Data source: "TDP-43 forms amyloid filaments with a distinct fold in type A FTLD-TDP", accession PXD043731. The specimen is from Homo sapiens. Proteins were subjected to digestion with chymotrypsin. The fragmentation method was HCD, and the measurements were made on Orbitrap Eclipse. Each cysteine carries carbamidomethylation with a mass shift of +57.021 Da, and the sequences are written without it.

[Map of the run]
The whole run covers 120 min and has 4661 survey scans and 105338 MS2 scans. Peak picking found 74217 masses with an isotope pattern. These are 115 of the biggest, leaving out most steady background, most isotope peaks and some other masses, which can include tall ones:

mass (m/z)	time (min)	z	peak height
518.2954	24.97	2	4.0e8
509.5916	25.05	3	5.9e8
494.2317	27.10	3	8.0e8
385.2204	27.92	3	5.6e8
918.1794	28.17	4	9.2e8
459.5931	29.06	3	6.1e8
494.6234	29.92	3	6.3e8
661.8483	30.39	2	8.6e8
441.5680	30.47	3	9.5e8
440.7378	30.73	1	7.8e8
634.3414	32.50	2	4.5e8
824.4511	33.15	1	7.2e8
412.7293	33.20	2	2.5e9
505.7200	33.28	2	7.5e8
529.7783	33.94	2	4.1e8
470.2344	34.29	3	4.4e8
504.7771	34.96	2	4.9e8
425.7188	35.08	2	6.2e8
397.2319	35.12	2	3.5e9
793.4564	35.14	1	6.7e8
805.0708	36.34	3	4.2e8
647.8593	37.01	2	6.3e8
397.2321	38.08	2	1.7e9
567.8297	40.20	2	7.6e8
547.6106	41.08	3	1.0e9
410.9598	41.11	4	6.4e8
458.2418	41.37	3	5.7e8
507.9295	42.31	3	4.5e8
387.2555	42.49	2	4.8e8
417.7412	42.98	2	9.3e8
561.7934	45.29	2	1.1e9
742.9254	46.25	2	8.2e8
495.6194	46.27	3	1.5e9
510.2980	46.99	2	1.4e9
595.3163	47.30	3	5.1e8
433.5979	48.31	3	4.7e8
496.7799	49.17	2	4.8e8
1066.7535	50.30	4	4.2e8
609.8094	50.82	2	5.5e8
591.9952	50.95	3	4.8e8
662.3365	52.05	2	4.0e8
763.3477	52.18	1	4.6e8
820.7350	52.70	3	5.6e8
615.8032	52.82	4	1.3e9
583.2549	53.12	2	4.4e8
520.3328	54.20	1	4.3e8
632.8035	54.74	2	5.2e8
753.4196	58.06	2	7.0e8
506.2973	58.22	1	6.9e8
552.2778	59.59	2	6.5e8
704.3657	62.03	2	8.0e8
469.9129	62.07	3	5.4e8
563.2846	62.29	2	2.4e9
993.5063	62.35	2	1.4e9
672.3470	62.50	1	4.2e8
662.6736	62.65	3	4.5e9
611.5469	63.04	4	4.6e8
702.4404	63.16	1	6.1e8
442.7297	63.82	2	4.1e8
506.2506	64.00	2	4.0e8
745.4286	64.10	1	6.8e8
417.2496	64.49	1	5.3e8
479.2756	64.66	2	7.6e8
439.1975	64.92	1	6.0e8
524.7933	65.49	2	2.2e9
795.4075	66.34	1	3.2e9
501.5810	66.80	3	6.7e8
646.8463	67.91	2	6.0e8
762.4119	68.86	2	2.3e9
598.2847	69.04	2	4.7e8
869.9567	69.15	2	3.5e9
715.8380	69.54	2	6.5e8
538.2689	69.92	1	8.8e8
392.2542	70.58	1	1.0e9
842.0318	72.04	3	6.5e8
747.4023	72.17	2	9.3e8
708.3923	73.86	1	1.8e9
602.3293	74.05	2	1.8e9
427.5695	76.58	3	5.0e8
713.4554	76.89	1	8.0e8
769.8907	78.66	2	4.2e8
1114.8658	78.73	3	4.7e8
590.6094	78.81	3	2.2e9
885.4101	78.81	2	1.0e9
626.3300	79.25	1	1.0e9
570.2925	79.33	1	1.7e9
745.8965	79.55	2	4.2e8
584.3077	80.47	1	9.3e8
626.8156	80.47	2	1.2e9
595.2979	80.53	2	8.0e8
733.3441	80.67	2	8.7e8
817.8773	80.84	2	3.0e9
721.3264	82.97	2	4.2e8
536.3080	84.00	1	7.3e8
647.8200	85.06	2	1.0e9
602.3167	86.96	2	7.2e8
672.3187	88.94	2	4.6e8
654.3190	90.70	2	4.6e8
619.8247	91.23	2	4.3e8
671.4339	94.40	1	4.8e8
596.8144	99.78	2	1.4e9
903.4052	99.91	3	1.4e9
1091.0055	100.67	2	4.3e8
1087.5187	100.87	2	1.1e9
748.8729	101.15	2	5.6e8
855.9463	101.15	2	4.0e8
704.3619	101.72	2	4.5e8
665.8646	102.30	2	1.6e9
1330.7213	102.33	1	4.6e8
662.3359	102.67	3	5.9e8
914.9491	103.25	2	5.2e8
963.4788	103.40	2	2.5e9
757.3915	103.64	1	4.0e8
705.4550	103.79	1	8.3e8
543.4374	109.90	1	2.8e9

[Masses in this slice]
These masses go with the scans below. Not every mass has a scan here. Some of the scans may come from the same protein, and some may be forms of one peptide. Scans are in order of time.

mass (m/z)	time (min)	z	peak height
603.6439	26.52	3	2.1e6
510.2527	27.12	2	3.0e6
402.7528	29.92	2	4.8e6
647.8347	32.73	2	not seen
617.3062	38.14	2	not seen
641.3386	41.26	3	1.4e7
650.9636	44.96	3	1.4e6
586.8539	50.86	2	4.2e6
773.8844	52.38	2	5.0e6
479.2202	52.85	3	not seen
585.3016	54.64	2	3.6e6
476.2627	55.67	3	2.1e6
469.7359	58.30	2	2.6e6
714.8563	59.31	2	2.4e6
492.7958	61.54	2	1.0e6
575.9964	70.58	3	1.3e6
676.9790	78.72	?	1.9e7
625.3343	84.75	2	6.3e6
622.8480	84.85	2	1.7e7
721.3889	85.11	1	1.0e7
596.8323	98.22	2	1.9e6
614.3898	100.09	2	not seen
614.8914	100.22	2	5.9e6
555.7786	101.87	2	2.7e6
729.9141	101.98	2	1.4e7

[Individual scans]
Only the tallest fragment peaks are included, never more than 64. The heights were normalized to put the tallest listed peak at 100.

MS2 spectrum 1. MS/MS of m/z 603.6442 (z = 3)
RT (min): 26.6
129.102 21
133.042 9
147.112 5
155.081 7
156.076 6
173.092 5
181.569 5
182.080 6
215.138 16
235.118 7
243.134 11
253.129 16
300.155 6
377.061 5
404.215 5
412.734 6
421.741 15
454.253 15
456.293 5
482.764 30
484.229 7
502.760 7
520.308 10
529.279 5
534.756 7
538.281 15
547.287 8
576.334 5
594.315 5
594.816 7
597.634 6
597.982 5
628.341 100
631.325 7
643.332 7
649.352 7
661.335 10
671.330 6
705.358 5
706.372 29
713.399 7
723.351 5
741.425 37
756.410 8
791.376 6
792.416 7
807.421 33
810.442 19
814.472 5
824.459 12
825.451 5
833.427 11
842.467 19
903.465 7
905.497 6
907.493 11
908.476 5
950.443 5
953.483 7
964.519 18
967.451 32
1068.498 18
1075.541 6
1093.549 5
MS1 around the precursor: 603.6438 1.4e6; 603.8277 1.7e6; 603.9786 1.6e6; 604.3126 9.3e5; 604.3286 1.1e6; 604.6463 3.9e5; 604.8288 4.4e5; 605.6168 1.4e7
Peaks accounted for:
y1	147.11
y5	520.31
y6	649.35
y7	706.37
y8	807.42
y8++	404.22
y9	967.45
y9++	484.23
y10	1068.50
y10++	534.76
b4	456.29
b6	628.34
b7	741.43
b8	842.47
b8++	421.74
y1-H2O	129.10
b8-H2O	824.46
b8-NH3	825.45
b8-H2O++	412.73
internal IT	215.14
immonium C(cam)	133.04
Interpretation: RVTVGDITCTGEGTSKK, near certain, 99%
From: Interferon-inducible double-stranded RNA-dependent protein kinase activator A (PRKRA, O75569)

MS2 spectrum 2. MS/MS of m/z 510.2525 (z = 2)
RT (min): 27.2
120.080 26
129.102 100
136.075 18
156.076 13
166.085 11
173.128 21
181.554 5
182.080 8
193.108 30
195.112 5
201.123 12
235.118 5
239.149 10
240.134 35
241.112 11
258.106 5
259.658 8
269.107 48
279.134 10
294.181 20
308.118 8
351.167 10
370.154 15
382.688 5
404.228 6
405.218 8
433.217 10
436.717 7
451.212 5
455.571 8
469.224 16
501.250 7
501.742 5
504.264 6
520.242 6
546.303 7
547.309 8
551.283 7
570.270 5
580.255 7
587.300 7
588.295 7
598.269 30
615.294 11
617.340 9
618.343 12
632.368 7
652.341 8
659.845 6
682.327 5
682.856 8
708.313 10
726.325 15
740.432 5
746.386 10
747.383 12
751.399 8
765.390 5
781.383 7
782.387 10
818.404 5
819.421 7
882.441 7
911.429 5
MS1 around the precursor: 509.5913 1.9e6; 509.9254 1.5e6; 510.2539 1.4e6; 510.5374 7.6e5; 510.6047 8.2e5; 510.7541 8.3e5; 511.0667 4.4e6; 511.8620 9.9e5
Peaks accounted for:
y1	166.09
y2	294.18
y4	551.28
y6	751.40
y7	882.44
b2	269.11
b3	370.15
b4	469.22
b4++	235.12
b5	598.27
b6	726.33
y3-H2O	404.23
y3-NH3	405.22
b4-H2O	451.21
b5-H2O	580.26
b6-H2O	708.31
a2	241.11
a5	570.27
prec-H2O++	501.25
prec-NH3++	501.74
immonium F	120.08
Interpretation: HMTVEQKF, near certain, 99%
From: Phosphatidylinositol 4-kinase alpha (PI4KA, P42356)
Probably mixed in: FRELAEEKREGY (3+, m/z 509.59): y1 182.08, b3 433.22, b4 546.30, b5 617.34, y5 652.34, b6 746.39, y6 781.38

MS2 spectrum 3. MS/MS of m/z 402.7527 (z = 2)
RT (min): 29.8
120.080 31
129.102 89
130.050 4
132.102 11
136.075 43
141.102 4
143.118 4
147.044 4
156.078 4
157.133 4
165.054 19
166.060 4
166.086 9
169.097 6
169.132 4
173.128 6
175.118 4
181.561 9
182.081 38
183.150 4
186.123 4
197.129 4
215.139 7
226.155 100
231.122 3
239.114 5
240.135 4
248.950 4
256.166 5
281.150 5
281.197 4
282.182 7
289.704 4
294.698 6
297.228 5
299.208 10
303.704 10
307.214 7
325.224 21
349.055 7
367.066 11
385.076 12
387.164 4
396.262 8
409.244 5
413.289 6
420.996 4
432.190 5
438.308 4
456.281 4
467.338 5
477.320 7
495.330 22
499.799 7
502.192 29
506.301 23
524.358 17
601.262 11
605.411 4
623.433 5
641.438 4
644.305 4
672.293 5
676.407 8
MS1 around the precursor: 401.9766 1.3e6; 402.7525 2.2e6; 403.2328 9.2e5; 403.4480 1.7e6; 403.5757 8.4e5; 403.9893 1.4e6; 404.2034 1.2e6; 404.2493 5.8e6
Peaks accounted for:
y1	182.08
y2	281.15
y3	409.24
y4	506.30
y6	676.41
b2	186.12
b3	299.21
b4	396.26
b5	524.36
b6	623.43
b2-NH3	169.10
b3-H2O	281.20
b3-NH3	282.18
b6-H2O	605.41
b6-NH3++	303.70
internal PKV	325.22
internal LPKV	438.31
immonium Y	136.08
Interpretation: KGLPKVY, near certain, 99%
From: Phosphatidylinositol 4-kinase alpha (PI4KA, P42356)

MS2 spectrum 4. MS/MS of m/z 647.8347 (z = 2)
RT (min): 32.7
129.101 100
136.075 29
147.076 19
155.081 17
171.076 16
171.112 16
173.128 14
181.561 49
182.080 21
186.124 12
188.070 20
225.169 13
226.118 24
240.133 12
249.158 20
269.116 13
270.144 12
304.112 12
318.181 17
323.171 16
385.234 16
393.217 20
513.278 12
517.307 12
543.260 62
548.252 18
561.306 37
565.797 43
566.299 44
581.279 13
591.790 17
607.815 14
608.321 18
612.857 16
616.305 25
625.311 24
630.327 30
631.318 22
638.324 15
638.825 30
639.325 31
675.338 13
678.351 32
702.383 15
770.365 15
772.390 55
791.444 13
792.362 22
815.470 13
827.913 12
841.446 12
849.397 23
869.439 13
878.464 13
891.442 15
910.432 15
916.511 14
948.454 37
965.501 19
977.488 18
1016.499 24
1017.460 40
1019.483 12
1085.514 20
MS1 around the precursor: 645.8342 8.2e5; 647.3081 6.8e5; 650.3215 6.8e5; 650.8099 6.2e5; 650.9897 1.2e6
Peaks accounted for:
y1	182.08
y2	269.12
y6	678.35
y7	791.44
y8	878.46
y9	965.50
y10++	561.31
b6	616.31
b8	770.37
b9	869.44
b10++	513.28
a9	841.45
prec-H2O++	638.32
prec-NH3++	638.83
immonium Y	136.08
prec-NH3++ 13C	639.33
Interpretation: GDRSSLPGVRSY selected as M+1, near certain, 99%
From: Neurocan core protein (NCAN, O14594)

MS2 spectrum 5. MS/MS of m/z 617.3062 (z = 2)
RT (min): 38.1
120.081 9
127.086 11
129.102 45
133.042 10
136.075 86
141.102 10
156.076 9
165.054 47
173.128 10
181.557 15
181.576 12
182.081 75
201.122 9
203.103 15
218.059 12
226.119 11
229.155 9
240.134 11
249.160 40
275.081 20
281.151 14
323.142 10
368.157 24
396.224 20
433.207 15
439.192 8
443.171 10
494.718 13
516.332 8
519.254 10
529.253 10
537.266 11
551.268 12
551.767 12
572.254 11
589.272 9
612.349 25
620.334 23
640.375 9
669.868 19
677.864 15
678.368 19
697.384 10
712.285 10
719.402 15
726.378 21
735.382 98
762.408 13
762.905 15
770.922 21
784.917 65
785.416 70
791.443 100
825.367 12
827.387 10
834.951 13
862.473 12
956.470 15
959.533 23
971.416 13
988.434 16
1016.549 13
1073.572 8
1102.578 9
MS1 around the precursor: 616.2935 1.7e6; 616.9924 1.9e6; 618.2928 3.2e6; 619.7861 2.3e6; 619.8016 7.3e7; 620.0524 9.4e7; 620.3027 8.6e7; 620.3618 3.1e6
Peaks accounted for:
y1	182.08
y2	281.15
y7	791.44
y7++	396.22
y8	862.47
y9	959.53
y10	1016.55
y11	1073.57
b2	218.06
b3	275.08
b5	443.17
y5-NH3	620.33
a1	133.04
internal GPA	226.12
immonium Y	136.08
Interpretation: CGGPAPGVRTVY, near certain, 99%
From: Neurocan core protein (NCAN, O14594)

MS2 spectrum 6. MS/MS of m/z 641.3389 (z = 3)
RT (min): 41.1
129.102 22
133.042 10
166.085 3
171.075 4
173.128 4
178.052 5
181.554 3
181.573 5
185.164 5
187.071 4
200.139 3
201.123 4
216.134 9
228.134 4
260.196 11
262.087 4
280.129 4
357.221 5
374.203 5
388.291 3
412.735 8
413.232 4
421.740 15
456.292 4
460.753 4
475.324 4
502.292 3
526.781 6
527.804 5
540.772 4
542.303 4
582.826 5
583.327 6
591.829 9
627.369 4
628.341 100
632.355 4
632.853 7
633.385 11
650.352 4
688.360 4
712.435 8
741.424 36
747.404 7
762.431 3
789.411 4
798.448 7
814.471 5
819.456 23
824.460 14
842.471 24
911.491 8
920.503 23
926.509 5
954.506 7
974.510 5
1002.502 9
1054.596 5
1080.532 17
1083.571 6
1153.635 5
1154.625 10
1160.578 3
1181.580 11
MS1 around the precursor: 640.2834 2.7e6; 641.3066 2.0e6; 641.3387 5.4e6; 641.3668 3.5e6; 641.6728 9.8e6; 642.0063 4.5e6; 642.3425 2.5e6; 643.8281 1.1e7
Against scan 1, the neutral mass is about 113.08 Da heavier. Recurring here: scan 1's b4, b6, b7, b8 and b8++. Moved by the same mass, divided by the ion's charge: that scan's y1 to 260.20 (y2 here), y6 to 762.43 (y7 here), y7 to 819.46 (y8 here), y8 to 920.50 (y9 here), y8++ to 460.75 (y9++ here).
Peaks accounted for:
y2	260.20
y3	388.29
y4	475.32
y7	762.43
y8	819.46
y9	920.50
y9++	460.75
y10	1080.53
y10++	540.77
y11	1181.58
b3	357.22
b4	456.29
b6	628.34
b7	741.42
b8	842.47
b8++	421.74
b9	1002.50
b11	1160.58
b8-H2O	824.46
b8-H2O++	412.74
a8	814.47
a9	974.51
internal VT-CO	173.13
internal GE	187.07
internal VT	201.12
internal SK	216.13
internal TC	262.09
internal GTSK	374.20
immonium C(cam)	133.04
Interpretation: RVTVGDITCTGEGTSKKL, near certain, 99%
From: Interferon-inducible double-stranded RNA-dependent protein kinase activator A (PRKRA, O75569)

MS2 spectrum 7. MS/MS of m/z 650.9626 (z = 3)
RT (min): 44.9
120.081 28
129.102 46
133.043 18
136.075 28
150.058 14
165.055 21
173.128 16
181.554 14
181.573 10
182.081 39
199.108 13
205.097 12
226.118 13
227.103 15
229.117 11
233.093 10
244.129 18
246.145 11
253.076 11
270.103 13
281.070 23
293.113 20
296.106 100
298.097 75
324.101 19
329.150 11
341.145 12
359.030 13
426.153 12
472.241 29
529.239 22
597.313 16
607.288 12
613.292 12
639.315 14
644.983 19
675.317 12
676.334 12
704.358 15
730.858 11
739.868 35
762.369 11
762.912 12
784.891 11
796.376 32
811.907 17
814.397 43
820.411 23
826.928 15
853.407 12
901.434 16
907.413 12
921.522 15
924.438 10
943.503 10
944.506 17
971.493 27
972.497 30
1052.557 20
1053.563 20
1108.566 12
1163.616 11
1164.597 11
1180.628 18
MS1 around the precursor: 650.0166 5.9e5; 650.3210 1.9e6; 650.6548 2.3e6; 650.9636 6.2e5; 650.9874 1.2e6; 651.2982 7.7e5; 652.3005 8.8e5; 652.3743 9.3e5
Peaks accounted for:
y1	150.06
y7	796.38
y8	924.44
y10	1108.57
y12++	676.33
y14++	814.40
b2	324.10
b15++	901.43
y8-NH3	907.41
a1	133.04
a2	296.11
immonium F	120.08
immonium Y	136.08
Interpretation: CYFEDKAIQKDKSGMM, very likely, 90%
From: Phosphatidylinositol 4-kinase alpha (PI4KA, P42356)

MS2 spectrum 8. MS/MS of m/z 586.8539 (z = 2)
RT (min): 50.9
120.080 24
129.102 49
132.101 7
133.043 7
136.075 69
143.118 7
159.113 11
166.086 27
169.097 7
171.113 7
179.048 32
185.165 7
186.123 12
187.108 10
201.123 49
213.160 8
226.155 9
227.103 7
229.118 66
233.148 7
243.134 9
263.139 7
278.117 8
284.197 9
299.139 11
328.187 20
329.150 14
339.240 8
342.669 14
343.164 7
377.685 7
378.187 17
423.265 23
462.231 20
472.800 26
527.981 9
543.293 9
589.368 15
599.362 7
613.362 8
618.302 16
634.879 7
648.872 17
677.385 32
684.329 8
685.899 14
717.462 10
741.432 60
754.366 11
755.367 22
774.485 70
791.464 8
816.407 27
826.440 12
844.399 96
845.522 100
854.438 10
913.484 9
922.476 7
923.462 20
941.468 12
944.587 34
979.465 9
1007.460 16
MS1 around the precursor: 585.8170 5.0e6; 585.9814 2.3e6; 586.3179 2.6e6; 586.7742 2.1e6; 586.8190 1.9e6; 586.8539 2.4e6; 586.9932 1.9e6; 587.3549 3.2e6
Peaks accounted for:
y1	132.10
y2	233.15
y5	589.37
y6	717.46
y7	774.49
y8	845.52
y8++	423.27
y9	944.59
y9++	472.80
b2	229.12
b3	328.19
a2	201.12
internal LVA	284.20
Interpretation: DLVAGKTRVTL, near certain, 99%
From: Pleiotropic regulator 1 (PLRG1, O43660)

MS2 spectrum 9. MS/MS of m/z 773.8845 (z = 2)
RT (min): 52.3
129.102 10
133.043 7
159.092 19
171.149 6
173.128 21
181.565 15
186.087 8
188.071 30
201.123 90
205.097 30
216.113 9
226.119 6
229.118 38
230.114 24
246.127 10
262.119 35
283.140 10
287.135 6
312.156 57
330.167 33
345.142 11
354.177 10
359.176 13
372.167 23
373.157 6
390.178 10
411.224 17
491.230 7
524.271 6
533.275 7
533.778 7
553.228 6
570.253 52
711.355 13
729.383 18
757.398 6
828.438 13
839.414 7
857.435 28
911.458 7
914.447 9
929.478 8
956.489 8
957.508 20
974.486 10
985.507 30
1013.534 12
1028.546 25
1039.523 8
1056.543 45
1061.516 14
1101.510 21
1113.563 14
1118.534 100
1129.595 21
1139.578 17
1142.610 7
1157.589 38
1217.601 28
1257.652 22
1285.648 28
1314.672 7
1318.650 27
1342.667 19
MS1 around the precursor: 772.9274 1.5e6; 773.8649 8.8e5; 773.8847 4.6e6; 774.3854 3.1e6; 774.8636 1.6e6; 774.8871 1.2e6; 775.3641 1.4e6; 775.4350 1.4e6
Peaks accounted for:
y1	205.10
y2	262.12
y3	390.18
y4	491.23
y8	974.49
y9	1061.52
y10	1118.53
y11	1217.60
y12	1318.65
b2	229.12
b3	330.17
b7	729.38
b9	985.51
b10	1056.54
b11	1157.59
b12	1285.65
b13	1342.67
y3-H2O	372.17
y10-NH3	1101.51
b3-H2O	312.16
b4-H2O	411.22
b10-NH3	1039.52
b11-H2O	1139.58
a2	201.12
a9	957.51
a10	1028.55
a11	1129.60
a12	1257.65
a13	1314.67
internal QG	186.09
internal TQ	230.11
internal TQG	287.14
immonium W	159.09
Interpretation: DITVGSRQQATQGW, near certain, 99%
From: Phosphatidylinositol 4-kinase alpha (PI4KA, P42356)

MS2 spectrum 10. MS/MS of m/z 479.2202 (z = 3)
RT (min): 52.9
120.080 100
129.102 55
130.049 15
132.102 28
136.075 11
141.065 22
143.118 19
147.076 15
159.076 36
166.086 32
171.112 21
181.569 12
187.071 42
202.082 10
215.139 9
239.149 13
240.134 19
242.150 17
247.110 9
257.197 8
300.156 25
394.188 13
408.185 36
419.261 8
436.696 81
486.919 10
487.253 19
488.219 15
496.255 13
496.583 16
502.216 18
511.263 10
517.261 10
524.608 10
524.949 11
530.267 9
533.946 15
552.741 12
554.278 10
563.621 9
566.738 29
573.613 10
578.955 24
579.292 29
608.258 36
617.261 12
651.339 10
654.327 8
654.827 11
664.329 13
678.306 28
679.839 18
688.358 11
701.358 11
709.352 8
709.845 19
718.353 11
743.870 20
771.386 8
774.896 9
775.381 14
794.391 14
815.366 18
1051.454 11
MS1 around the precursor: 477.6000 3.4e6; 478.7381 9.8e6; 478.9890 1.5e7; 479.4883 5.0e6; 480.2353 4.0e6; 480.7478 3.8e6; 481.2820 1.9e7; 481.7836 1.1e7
Peaks accounted for:
y1	132.10
b5	678.31
b6	815.37
b6++	408.19
b7++	436.70
b8++	502.22
b9++	566.74
b10++	617.26
b10-H2O++	608.26
immonium F	120.08
Interpretation: RMFNEHGMETAL, near certain, 99%
From: Phosphatidylinositol 4-kinase alpha (PI4KA, P42356)

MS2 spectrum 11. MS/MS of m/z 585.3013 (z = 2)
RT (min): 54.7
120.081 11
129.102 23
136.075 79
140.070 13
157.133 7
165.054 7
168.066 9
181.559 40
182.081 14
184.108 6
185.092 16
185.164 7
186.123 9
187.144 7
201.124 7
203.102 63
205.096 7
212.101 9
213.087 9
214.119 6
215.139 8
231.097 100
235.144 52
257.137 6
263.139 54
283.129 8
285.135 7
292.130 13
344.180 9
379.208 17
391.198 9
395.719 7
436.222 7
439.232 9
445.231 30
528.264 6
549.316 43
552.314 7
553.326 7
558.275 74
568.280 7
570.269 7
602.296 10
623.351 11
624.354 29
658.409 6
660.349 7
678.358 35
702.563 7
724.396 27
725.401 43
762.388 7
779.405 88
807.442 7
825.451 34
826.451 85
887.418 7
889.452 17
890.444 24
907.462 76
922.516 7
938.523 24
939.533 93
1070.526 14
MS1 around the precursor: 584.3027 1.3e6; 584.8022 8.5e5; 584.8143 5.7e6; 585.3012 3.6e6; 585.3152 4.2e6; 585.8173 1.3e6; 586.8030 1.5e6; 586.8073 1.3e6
Peaks accounted for:
y3	379.21
y5	549.32
y6	678.36
y7	779.41
y8	907.46
y9	1070.53
b2	263.14
b3	391.20
y2-H2O	205.10
y6-H2O	660.35
y8-H2O	889.45
y8-NH3	890.44
y8-H2O++	445.23
a2	235.14
immonium F	120.08
immonium Y	136.08
Interpretation: VYQTEGIRGF, near certain, 99%
From: Solute carrier family 25 member 33 (SLC25A33, Q9BSK2)
Probably mixed in: TELTTAIRTY (2+, m/z 584.81): y1 182.08, b2 231.10, y2 283.13, b3 344.18, y3 439.23, y4 552.31, y5 623.35, y6 724.40, y7 825.45

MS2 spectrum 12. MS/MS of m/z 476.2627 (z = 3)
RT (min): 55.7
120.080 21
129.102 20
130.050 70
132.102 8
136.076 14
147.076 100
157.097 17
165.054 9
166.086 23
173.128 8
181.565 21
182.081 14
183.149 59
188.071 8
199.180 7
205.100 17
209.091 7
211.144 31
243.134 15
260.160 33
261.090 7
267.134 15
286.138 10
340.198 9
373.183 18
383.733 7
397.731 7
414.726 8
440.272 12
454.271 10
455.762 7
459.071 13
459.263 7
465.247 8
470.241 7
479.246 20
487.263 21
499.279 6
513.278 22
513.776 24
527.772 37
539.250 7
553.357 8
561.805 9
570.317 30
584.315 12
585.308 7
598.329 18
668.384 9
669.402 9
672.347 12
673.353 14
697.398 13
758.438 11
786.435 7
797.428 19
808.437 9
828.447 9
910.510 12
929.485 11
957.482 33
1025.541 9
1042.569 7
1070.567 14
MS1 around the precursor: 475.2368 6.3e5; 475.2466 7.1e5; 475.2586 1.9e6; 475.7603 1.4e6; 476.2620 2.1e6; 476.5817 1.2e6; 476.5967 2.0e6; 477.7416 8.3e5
Peaks accounted for:
y1	147.08
y2	260.16
b3	373.18
b4	470.24
b5	598.33
b6	697.40
b7	828.45
b7++	414.73
b8	957.48
b8++	479.25
b9++	527.77
b10++	584.32
y1-NH3	130.05
y2-NH3	243.13
b6-H2O++	340.20
a6	669.40
a8	929.49
internal PKVME	585.31
Interpretation: RDTPKVMEPILQ, near certain, 99%
From: Phosphatidylinositol 4-kinase alpha (PI4KA, P42356)

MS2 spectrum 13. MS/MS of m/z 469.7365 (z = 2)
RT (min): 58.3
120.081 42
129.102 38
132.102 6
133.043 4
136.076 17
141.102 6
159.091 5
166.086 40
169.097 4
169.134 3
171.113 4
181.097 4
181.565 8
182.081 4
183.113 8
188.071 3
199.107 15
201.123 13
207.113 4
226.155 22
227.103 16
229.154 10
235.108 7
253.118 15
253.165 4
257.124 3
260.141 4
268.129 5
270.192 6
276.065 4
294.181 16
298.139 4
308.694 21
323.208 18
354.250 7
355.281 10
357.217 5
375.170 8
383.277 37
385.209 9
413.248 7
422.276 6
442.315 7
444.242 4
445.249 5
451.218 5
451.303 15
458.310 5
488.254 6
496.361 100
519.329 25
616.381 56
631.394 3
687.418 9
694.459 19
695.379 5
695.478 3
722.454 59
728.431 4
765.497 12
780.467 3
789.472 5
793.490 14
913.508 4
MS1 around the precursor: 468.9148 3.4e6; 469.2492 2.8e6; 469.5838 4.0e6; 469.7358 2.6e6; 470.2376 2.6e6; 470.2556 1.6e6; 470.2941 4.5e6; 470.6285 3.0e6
Peaks accounted for:
y1	166.09
y2	253.12
y4	451.22
b2	260.14
b3	375.17
b4	488.25
y2-H2O	235.11
immonium F	120.08
Interpretation: MKDLPTSF, likely, 80%
From: Phosphatidylinositol 4-kinase alpha (PI4KA, P42356), if the peptide is right

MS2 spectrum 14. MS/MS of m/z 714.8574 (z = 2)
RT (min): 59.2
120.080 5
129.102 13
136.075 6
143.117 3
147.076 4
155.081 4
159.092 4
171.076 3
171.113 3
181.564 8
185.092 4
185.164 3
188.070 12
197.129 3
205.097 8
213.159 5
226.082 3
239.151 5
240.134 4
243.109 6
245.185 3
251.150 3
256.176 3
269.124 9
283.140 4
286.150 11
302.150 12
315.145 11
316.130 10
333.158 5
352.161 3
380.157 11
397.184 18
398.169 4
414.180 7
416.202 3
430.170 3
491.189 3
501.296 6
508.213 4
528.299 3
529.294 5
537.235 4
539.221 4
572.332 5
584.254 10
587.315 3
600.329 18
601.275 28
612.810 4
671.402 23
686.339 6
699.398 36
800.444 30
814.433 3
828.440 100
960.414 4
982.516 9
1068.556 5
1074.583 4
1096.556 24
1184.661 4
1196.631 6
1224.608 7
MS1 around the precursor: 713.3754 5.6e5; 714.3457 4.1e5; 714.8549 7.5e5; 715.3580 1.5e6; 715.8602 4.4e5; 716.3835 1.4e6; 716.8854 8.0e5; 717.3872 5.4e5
Peaks accounted for:
y1	205.10
y2	333.16
y5	601.28
b2	256.18
b3	416.20
b4	529.29
b5	600.33
b6	699.40
b7	828.44
b9	982.52
b10	1096.56
b11	1224.61
b11++	612.81
y2-H2O	315.15
y2-NH3	316.13
y3-NH3	430.17
y5-NH3	584.25
b2-NH3	239.15
a4	501.30
a5	572.33
a6	671.40
a7	800.44
a10	1068.56
internal AV-CO	143.12
internal PG	155.08
internal AV	171.11
internal NQ	243.11
internal PGN	269.12
internal PGNQ	397.18
internal EPGN	398.17
immonium W	159.09
Interpretation: VRCIAVEPGNQW, near certain, 99%
From: Pleiotropic regulator 1 (PLRG1, O43660)

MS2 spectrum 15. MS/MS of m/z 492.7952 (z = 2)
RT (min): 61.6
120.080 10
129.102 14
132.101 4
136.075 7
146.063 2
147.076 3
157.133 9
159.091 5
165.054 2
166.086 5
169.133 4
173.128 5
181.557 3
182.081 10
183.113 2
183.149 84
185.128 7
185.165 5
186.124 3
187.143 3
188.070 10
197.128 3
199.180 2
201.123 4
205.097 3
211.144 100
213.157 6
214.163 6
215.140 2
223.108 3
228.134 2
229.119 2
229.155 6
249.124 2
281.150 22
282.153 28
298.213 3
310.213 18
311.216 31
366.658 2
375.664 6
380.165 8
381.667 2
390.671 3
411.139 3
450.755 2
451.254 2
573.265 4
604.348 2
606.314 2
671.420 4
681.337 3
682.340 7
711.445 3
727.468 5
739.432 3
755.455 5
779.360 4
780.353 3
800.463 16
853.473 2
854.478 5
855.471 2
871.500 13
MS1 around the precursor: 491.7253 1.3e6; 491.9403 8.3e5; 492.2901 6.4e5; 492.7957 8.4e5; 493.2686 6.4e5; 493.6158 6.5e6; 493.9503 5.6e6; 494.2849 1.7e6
Peaks accounted for:
y1	132.10
y6	671.42
y7	800.46
y8	871.50
b2	185.13
b7	739.43
b8	853.47
y2-H2O	228.13
y2-NH3	229.12
y8-NH3	854.48
a2	157.13
a7	711.45
Interpretation: LAEGRLVNL, likely, 75% or LAERLQAAL, long shot, 15%
From: Adenosylhomocysteinase (AHCY, P23526), if the peptide is right

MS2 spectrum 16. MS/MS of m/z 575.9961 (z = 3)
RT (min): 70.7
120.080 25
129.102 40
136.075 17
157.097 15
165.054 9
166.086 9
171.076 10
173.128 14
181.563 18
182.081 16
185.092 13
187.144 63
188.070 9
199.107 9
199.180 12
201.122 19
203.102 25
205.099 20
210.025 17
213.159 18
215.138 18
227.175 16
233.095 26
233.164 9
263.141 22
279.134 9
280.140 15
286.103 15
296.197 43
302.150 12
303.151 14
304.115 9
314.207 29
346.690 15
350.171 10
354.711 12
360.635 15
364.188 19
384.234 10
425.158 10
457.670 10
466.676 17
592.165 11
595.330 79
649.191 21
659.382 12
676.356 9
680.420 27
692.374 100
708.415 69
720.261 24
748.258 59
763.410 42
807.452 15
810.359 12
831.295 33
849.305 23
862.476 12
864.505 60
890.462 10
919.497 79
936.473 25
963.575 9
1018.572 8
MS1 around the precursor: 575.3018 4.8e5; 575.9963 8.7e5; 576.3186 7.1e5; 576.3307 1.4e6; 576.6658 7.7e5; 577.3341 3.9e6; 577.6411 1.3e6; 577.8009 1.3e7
Peaks accounted for:
y1	182.08
y6	692.37
y6++	346.69
y7	763.41
y8	862.48
y9	919.50
y10	1018.57
b4	384.23
b6	595.33
b7	708.42
b7++	354.71
b9	864.51
b10	963.58
y2-H2O	263.14
a7	680.42
immonium Y	136.08
Interpretation: RGLGPNLVGVAPSRAVY, near certain, 98%
From: Solute carrier family 25 member 33 (SLC25A33, Q9BSK2)

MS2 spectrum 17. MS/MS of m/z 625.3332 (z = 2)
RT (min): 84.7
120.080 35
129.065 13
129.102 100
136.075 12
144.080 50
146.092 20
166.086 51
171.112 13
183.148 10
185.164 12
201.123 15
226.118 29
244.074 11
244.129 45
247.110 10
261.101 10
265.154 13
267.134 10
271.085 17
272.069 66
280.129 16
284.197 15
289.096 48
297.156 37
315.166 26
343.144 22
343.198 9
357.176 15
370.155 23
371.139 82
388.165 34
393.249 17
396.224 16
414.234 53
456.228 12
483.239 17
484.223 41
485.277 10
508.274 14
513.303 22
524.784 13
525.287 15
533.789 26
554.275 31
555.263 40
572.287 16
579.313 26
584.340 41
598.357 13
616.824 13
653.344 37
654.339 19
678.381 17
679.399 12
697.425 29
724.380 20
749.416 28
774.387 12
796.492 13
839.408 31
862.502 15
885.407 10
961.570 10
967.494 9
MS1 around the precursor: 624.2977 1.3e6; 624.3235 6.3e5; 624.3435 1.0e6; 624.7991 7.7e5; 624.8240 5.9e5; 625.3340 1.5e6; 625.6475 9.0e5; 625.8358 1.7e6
Peaks accounted for:
y1	166.09
y2	265.15
y3	393.25
y4	508.27
y5	579.31
y6	678.38
y7	749.42
y8	862.50
y9	961.57
b2	289.10
b3	388.17
b5	572.29
b2-H2O	271.09
b2-NH3	272.07
b3-H2O	370.16
b3-NH3	371.14
b4-H2O	483.24
b4-NH3	484.22
b5-H2O	554.28
b5-NH3	555.26
b6-H2O	653.34
b7-H2O	724.38
b8-H2O	839.41
b9-H2O	967.49
b10-H2O++	533.79
a2	261.10
prec-NH3++	616.82
internal AV	171.11
internal DK	244.13
internal VIA	284.20
internal ADK	315.17
internal DKV	343.20
internal AVAD	357.18
internal VADK	414.23
immonium F	120.08
Interpretation: QCVIAVADKVF, near certain, 99%
From: Phosphatidylinositol 4-kinase alpha (PI4KA, P42356)

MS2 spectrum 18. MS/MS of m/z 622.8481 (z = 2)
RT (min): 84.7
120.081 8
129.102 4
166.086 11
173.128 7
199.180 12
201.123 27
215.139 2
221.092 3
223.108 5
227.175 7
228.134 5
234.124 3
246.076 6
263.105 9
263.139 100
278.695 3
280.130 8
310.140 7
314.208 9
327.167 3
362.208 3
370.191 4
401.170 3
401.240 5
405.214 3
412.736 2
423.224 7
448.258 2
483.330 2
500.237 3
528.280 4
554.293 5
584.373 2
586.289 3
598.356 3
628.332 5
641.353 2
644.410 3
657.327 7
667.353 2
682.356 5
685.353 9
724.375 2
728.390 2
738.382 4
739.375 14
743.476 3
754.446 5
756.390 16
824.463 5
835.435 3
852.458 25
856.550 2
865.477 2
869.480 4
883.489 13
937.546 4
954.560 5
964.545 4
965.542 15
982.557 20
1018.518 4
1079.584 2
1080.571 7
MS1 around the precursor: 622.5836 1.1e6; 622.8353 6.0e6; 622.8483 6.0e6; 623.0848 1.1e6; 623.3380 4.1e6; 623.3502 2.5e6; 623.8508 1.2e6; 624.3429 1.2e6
Peaks accounted for:
y1	166.09
y2	263.14
y3	362.21
y10	1018.52
b2	227.18
b5	483.33
b6	598.36
b8	754.45
b9	883.49
b10	982.56
b9-H2O	865.48
b10-H2O	964.55
a2	199.18
a10	954.56
internal DGVE	401.17
immonium F	120.08
Interpretation: LLAGKDGVEVPF, near certain, 99%
From: Phosphatidylinositol 4-kinase alpha (PI4KA, P42356)

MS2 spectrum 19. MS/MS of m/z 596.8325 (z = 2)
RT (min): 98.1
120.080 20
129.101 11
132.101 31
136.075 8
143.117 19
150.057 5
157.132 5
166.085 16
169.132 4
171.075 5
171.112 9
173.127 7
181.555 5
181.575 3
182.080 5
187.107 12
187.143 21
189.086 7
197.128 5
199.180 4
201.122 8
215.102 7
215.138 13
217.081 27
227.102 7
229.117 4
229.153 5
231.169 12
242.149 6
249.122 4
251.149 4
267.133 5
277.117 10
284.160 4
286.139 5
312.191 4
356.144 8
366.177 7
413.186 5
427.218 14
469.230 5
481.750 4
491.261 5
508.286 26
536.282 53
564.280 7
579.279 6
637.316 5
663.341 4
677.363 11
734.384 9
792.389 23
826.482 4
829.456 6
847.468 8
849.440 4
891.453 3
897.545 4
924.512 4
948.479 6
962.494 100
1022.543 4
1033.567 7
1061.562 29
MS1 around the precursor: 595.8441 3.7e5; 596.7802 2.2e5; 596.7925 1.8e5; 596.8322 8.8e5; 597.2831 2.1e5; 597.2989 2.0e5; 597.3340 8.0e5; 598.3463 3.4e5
Peaks accounted for:
y1	132.10
y2	231.17
y9	1022.54
b2	171.11
b3	286.14
b5	536.28
b7	734.38
b8	847.47
b9	962.49
b9++	481.75
b10	1061.56
b8-H2O	829.46
a2	143.12
a5	508.29
a10	1033.57
internal DV-CO	187.11
internal TI-CO	187.14
internal TI-H2O	197.13
internal LD-CO	201.12
internal DV	215.10
internal TI	215.14
internal LD	229.12
internal LH	251.15
internal PTI	312.19
internal DLH	366.18
internal PTID	427.22
Interpretation: GLDLHPTIDVL, near certain, 99%
From: Pleiotropic regulator 1 (PLRG1, O43660)

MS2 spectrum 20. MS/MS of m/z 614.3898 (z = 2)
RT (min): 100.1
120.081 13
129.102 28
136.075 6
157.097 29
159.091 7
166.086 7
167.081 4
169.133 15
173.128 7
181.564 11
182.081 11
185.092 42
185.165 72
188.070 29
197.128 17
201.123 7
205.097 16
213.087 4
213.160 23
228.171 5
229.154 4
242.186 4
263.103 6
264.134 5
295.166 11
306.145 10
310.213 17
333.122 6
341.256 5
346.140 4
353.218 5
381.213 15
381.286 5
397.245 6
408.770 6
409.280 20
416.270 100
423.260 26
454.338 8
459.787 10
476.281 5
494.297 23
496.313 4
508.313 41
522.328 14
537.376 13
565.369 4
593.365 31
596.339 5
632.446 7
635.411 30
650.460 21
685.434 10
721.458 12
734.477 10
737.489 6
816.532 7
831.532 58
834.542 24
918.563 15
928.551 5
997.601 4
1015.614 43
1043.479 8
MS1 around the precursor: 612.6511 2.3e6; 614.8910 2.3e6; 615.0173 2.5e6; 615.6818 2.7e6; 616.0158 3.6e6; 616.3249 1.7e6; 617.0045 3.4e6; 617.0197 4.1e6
Peaks accounted for:
y1	182.08
y2	295.17
y3	423.26
y4	522.33
y5	635.41
y6	734.48
y7	831.53
y7++	416.27
y8	918.56
y8++	459.79
y9	1015.61
y9++	508.31
b2	213.16
b3	310.21
b4	397.25
b5	494.30
b6	593.37
y9-H2O	997.60
a2	185.17
a6	565.37
internal PS-CO	157.10
internal PS-H2O	167.08
internal PV-CO	169.13
internal PS	185.09
internal PV	197.13
internal VK	228.17
internal KL	242.19
internal LVK	341.26
internal PSPV	381.21
internal PVLV	409.28
internal LVKL	454.34
internal PVLVK	537.38
internal PVLVKL	650.46
immonium Y	136.08
Interpretation: VIPSPVLVKLY, near certain, 99%
From: Phosphatidylinositol 4-kinase alpha (PI4KA, P42356)

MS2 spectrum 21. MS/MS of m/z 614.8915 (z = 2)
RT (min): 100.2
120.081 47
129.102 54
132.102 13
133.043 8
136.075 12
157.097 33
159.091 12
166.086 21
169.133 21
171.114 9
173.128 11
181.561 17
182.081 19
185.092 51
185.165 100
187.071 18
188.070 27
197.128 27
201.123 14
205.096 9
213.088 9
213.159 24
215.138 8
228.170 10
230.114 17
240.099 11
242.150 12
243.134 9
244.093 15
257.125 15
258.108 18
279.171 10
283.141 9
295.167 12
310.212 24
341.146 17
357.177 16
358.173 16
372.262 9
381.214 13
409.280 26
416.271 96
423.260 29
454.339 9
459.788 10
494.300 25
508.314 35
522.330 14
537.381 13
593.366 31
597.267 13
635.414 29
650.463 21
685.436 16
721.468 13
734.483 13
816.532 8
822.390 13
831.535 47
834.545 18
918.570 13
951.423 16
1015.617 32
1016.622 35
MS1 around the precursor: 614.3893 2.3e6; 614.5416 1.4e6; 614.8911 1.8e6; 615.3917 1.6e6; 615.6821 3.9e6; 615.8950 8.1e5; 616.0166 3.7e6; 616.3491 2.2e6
Peaks accounted for:
y1	182.08
y2	295.17
y3	423.26
y4	522.33
y5	635.41
y6	734.48
y7	831.54
y7++	416.27
y8	918.57
y8++	459.79
y9	1015.62
y9++	508.31
b2	213.16
b3	310.21
b5	494.30
b6	593.37
a2	185.17
internal PS-CO	157.10
internal PV-CO	169.13
internal PS	185.09
internal PV	197.13
internal VK	228.17
internal PSPV	381.21
internal PVLV	409.28
internal LVKL	454.34
internal PVLVK	537.38
internal PVLVKL	650.46
immonium Y	136.08
y9 13C	1016.62
Interpretation: VIPSPVLVKLY selected as M+1, near certain, 99%
From: Phosphatidylinositol 4-kinase alpha (PI4KA, P42356)

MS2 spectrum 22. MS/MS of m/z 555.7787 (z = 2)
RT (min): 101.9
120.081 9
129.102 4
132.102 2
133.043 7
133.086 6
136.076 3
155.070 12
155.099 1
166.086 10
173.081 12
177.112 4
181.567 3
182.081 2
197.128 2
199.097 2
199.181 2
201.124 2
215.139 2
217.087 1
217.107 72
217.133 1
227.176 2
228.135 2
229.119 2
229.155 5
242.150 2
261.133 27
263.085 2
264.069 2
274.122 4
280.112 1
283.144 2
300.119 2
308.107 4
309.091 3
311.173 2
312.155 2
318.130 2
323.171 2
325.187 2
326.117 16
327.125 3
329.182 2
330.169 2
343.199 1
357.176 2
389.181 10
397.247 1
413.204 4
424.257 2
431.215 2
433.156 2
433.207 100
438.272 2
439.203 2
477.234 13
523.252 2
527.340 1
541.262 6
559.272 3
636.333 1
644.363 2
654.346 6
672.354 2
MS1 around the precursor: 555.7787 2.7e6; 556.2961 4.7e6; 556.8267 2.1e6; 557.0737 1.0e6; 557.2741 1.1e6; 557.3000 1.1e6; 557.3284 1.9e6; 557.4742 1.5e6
Peaks accounted for:
y1	166.09
y2	326.12
y3	439.20
b3	242.15
b4	329.18
b6	559.27
b7	672.35
y2-H2O	308.11
b4-H2O	311.17
b6-H2O	541.26
b7-H2O	654.35
a7	644.36
immonium F	120.08
immonium C(cam)	133.04
Interpretation: AGISETIICF, very likely, 90%
From: Solute carrier family 25 member 33 (SLC25A33, Q9BSK2)

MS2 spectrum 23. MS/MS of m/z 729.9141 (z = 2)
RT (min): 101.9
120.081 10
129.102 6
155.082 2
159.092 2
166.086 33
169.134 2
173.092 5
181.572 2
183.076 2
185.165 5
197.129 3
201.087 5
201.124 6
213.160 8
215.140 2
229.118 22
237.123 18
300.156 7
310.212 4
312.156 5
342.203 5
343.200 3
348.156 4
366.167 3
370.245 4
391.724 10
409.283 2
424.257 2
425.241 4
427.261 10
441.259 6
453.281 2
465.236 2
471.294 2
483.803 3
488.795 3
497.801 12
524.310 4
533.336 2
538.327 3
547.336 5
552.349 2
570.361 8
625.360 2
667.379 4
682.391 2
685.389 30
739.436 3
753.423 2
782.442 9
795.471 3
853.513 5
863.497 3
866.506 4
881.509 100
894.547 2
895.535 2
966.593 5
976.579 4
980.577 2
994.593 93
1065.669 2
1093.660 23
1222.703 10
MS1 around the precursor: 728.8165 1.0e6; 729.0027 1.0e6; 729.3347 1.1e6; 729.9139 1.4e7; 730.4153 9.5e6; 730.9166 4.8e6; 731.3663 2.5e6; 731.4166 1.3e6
Peaks accounted for:
y1	166.09
y2	237.12
y3	366.17
y4	465.24
b4	370.25
b5	471.29
b6	570.36
b7	685.39
b7++	343.20
b8	782.44
b8++	391.72
b9	881.51
b9++	441.26
b10	994.59
b10++	497.80
b11	1093.66
b11++	547.34
b12	1222.70
y3-H2O	348.16
b5-H2O	453.28
b6-H2O	552.35
b7-H2O	667.38
b9-H2O	863.50
b10-H2O	976.58
b10-H2O++	488.80
b11-H2O++	538.33
a9	853.51
a10	966.59
a11	1065.67
internal PV-CO	169.13
internal EA-CO	173.09
internal EA-H2O	183.08
internal VI-CO	185.17
internal PV	197.13
internal EA	201.09
internal TV	201.12
internal VI	213.16
internal LT	215.14
internal VE	229.12
internal VEA	300.16
internal PVI	310.21
internal VDP	312.16
internal IVE	342.20
internal PVIV	409.28
internal DPVI	425.24
immonium F	120.08
Interpretation: KAGLTVDPVIVEAF, near certain, 99%
From: Phosphatidylinositol 4-kinase alpha (PI4KA, P42356)

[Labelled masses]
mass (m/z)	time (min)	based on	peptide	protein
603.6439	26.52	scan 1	RVTVGDITCTGEGTSKK	PRKRA
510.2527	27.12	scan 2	HMTVEQKF	PI4KA
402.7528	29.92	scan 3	KGLPKVY	PI4KA
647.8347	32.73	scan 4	GDRSSLPGVRSY selected as M+1	NCAN
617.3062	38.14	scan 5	CGGPAPGVRTVY	NCAN
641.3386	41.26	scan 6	RVTVGDITCTGEGTSKKL	PRKRA
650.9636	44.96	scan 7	CYFEDKAIQKDKSGMM	PI4KA
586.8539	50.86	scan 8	DLVAGKTRVTL	PLRG1
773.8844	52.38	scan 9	DITVGSRQQATQGW	PI4KA
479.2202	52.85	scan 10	RMFNEHGMETAL	PI4KA
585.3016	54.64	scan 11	VYQTEGIRGF	SLC25A33
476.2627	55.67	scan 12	RDTPKVMEPILQ	PI4KA
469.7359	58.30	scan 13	MKDLPTSF (uncertain)	PI4KA, if the peptide is right
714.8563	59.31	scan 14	VRCIAVEPGNQW	PLRG1
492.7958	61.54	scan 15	LAEGRLVNL (uncertain)	AHCY, if the peptide is right
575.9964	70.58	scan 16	RGLGPNLVGVAPSRAVY	SLC25A33
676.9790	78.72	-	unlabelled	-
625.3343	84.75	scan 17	QCVIAVADKVF	PI4KA
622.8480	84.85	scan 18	LLAGKDGVEVPF	PI4KA
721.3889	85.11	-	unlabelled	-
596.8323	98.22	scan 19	GLDLHPTIDVL	PLRG1
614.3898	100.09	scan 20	VIPSPVLVKLY	PI4KA
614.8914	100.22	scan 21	VIPSPVLVKLY selected as M+1	PI4KA
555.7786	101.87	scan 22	AGISETIICF	SLC25A33
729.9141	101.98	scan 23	KAGLTVDPVIVEAF	PI4KA

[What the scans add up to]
- Scans 1 and 6: 2 peptides of Interferon-inducible double-stranded RNA-dependent protein kinase activator A (PRKRA, O75569). These scans cover residues 69-86 of its 313 residues.
- Scans 2, 3, 7, 9, 10, 12, 17, 18, 20, 21 and 23: 10 peptides of Phosphatidylinositol 4-kinase alpha (PI4KA, P42356). These scans cover residues 105-111, 512-522, 578-591, 628-639, 918-944, 1220-1231, 1237-1248, 1257-1264 and 1439-1452 of its 2102 residues. Scan 13 may belong here too.
- Scans 4 and 5: 2 peptides of Neurocan core protein (NCAN, O14594). These scans cover residues 229-240 and 325-336 of its 1321 residues.
- Scans 8, 14 and 19: 3 peptides of Pleiotropic regulator 1 (PLRG1, O43660). These scans cover residues 207-218, 293-303 and 358-368 of its 514 residues.
- Scans 11, 16 and 22: 3 peptides of Solute carrier family 25 member 33 (SLC25A33, Q9BSK2). These scans cover residues 92-108, 177-186 and 195-204 of its 321 residues.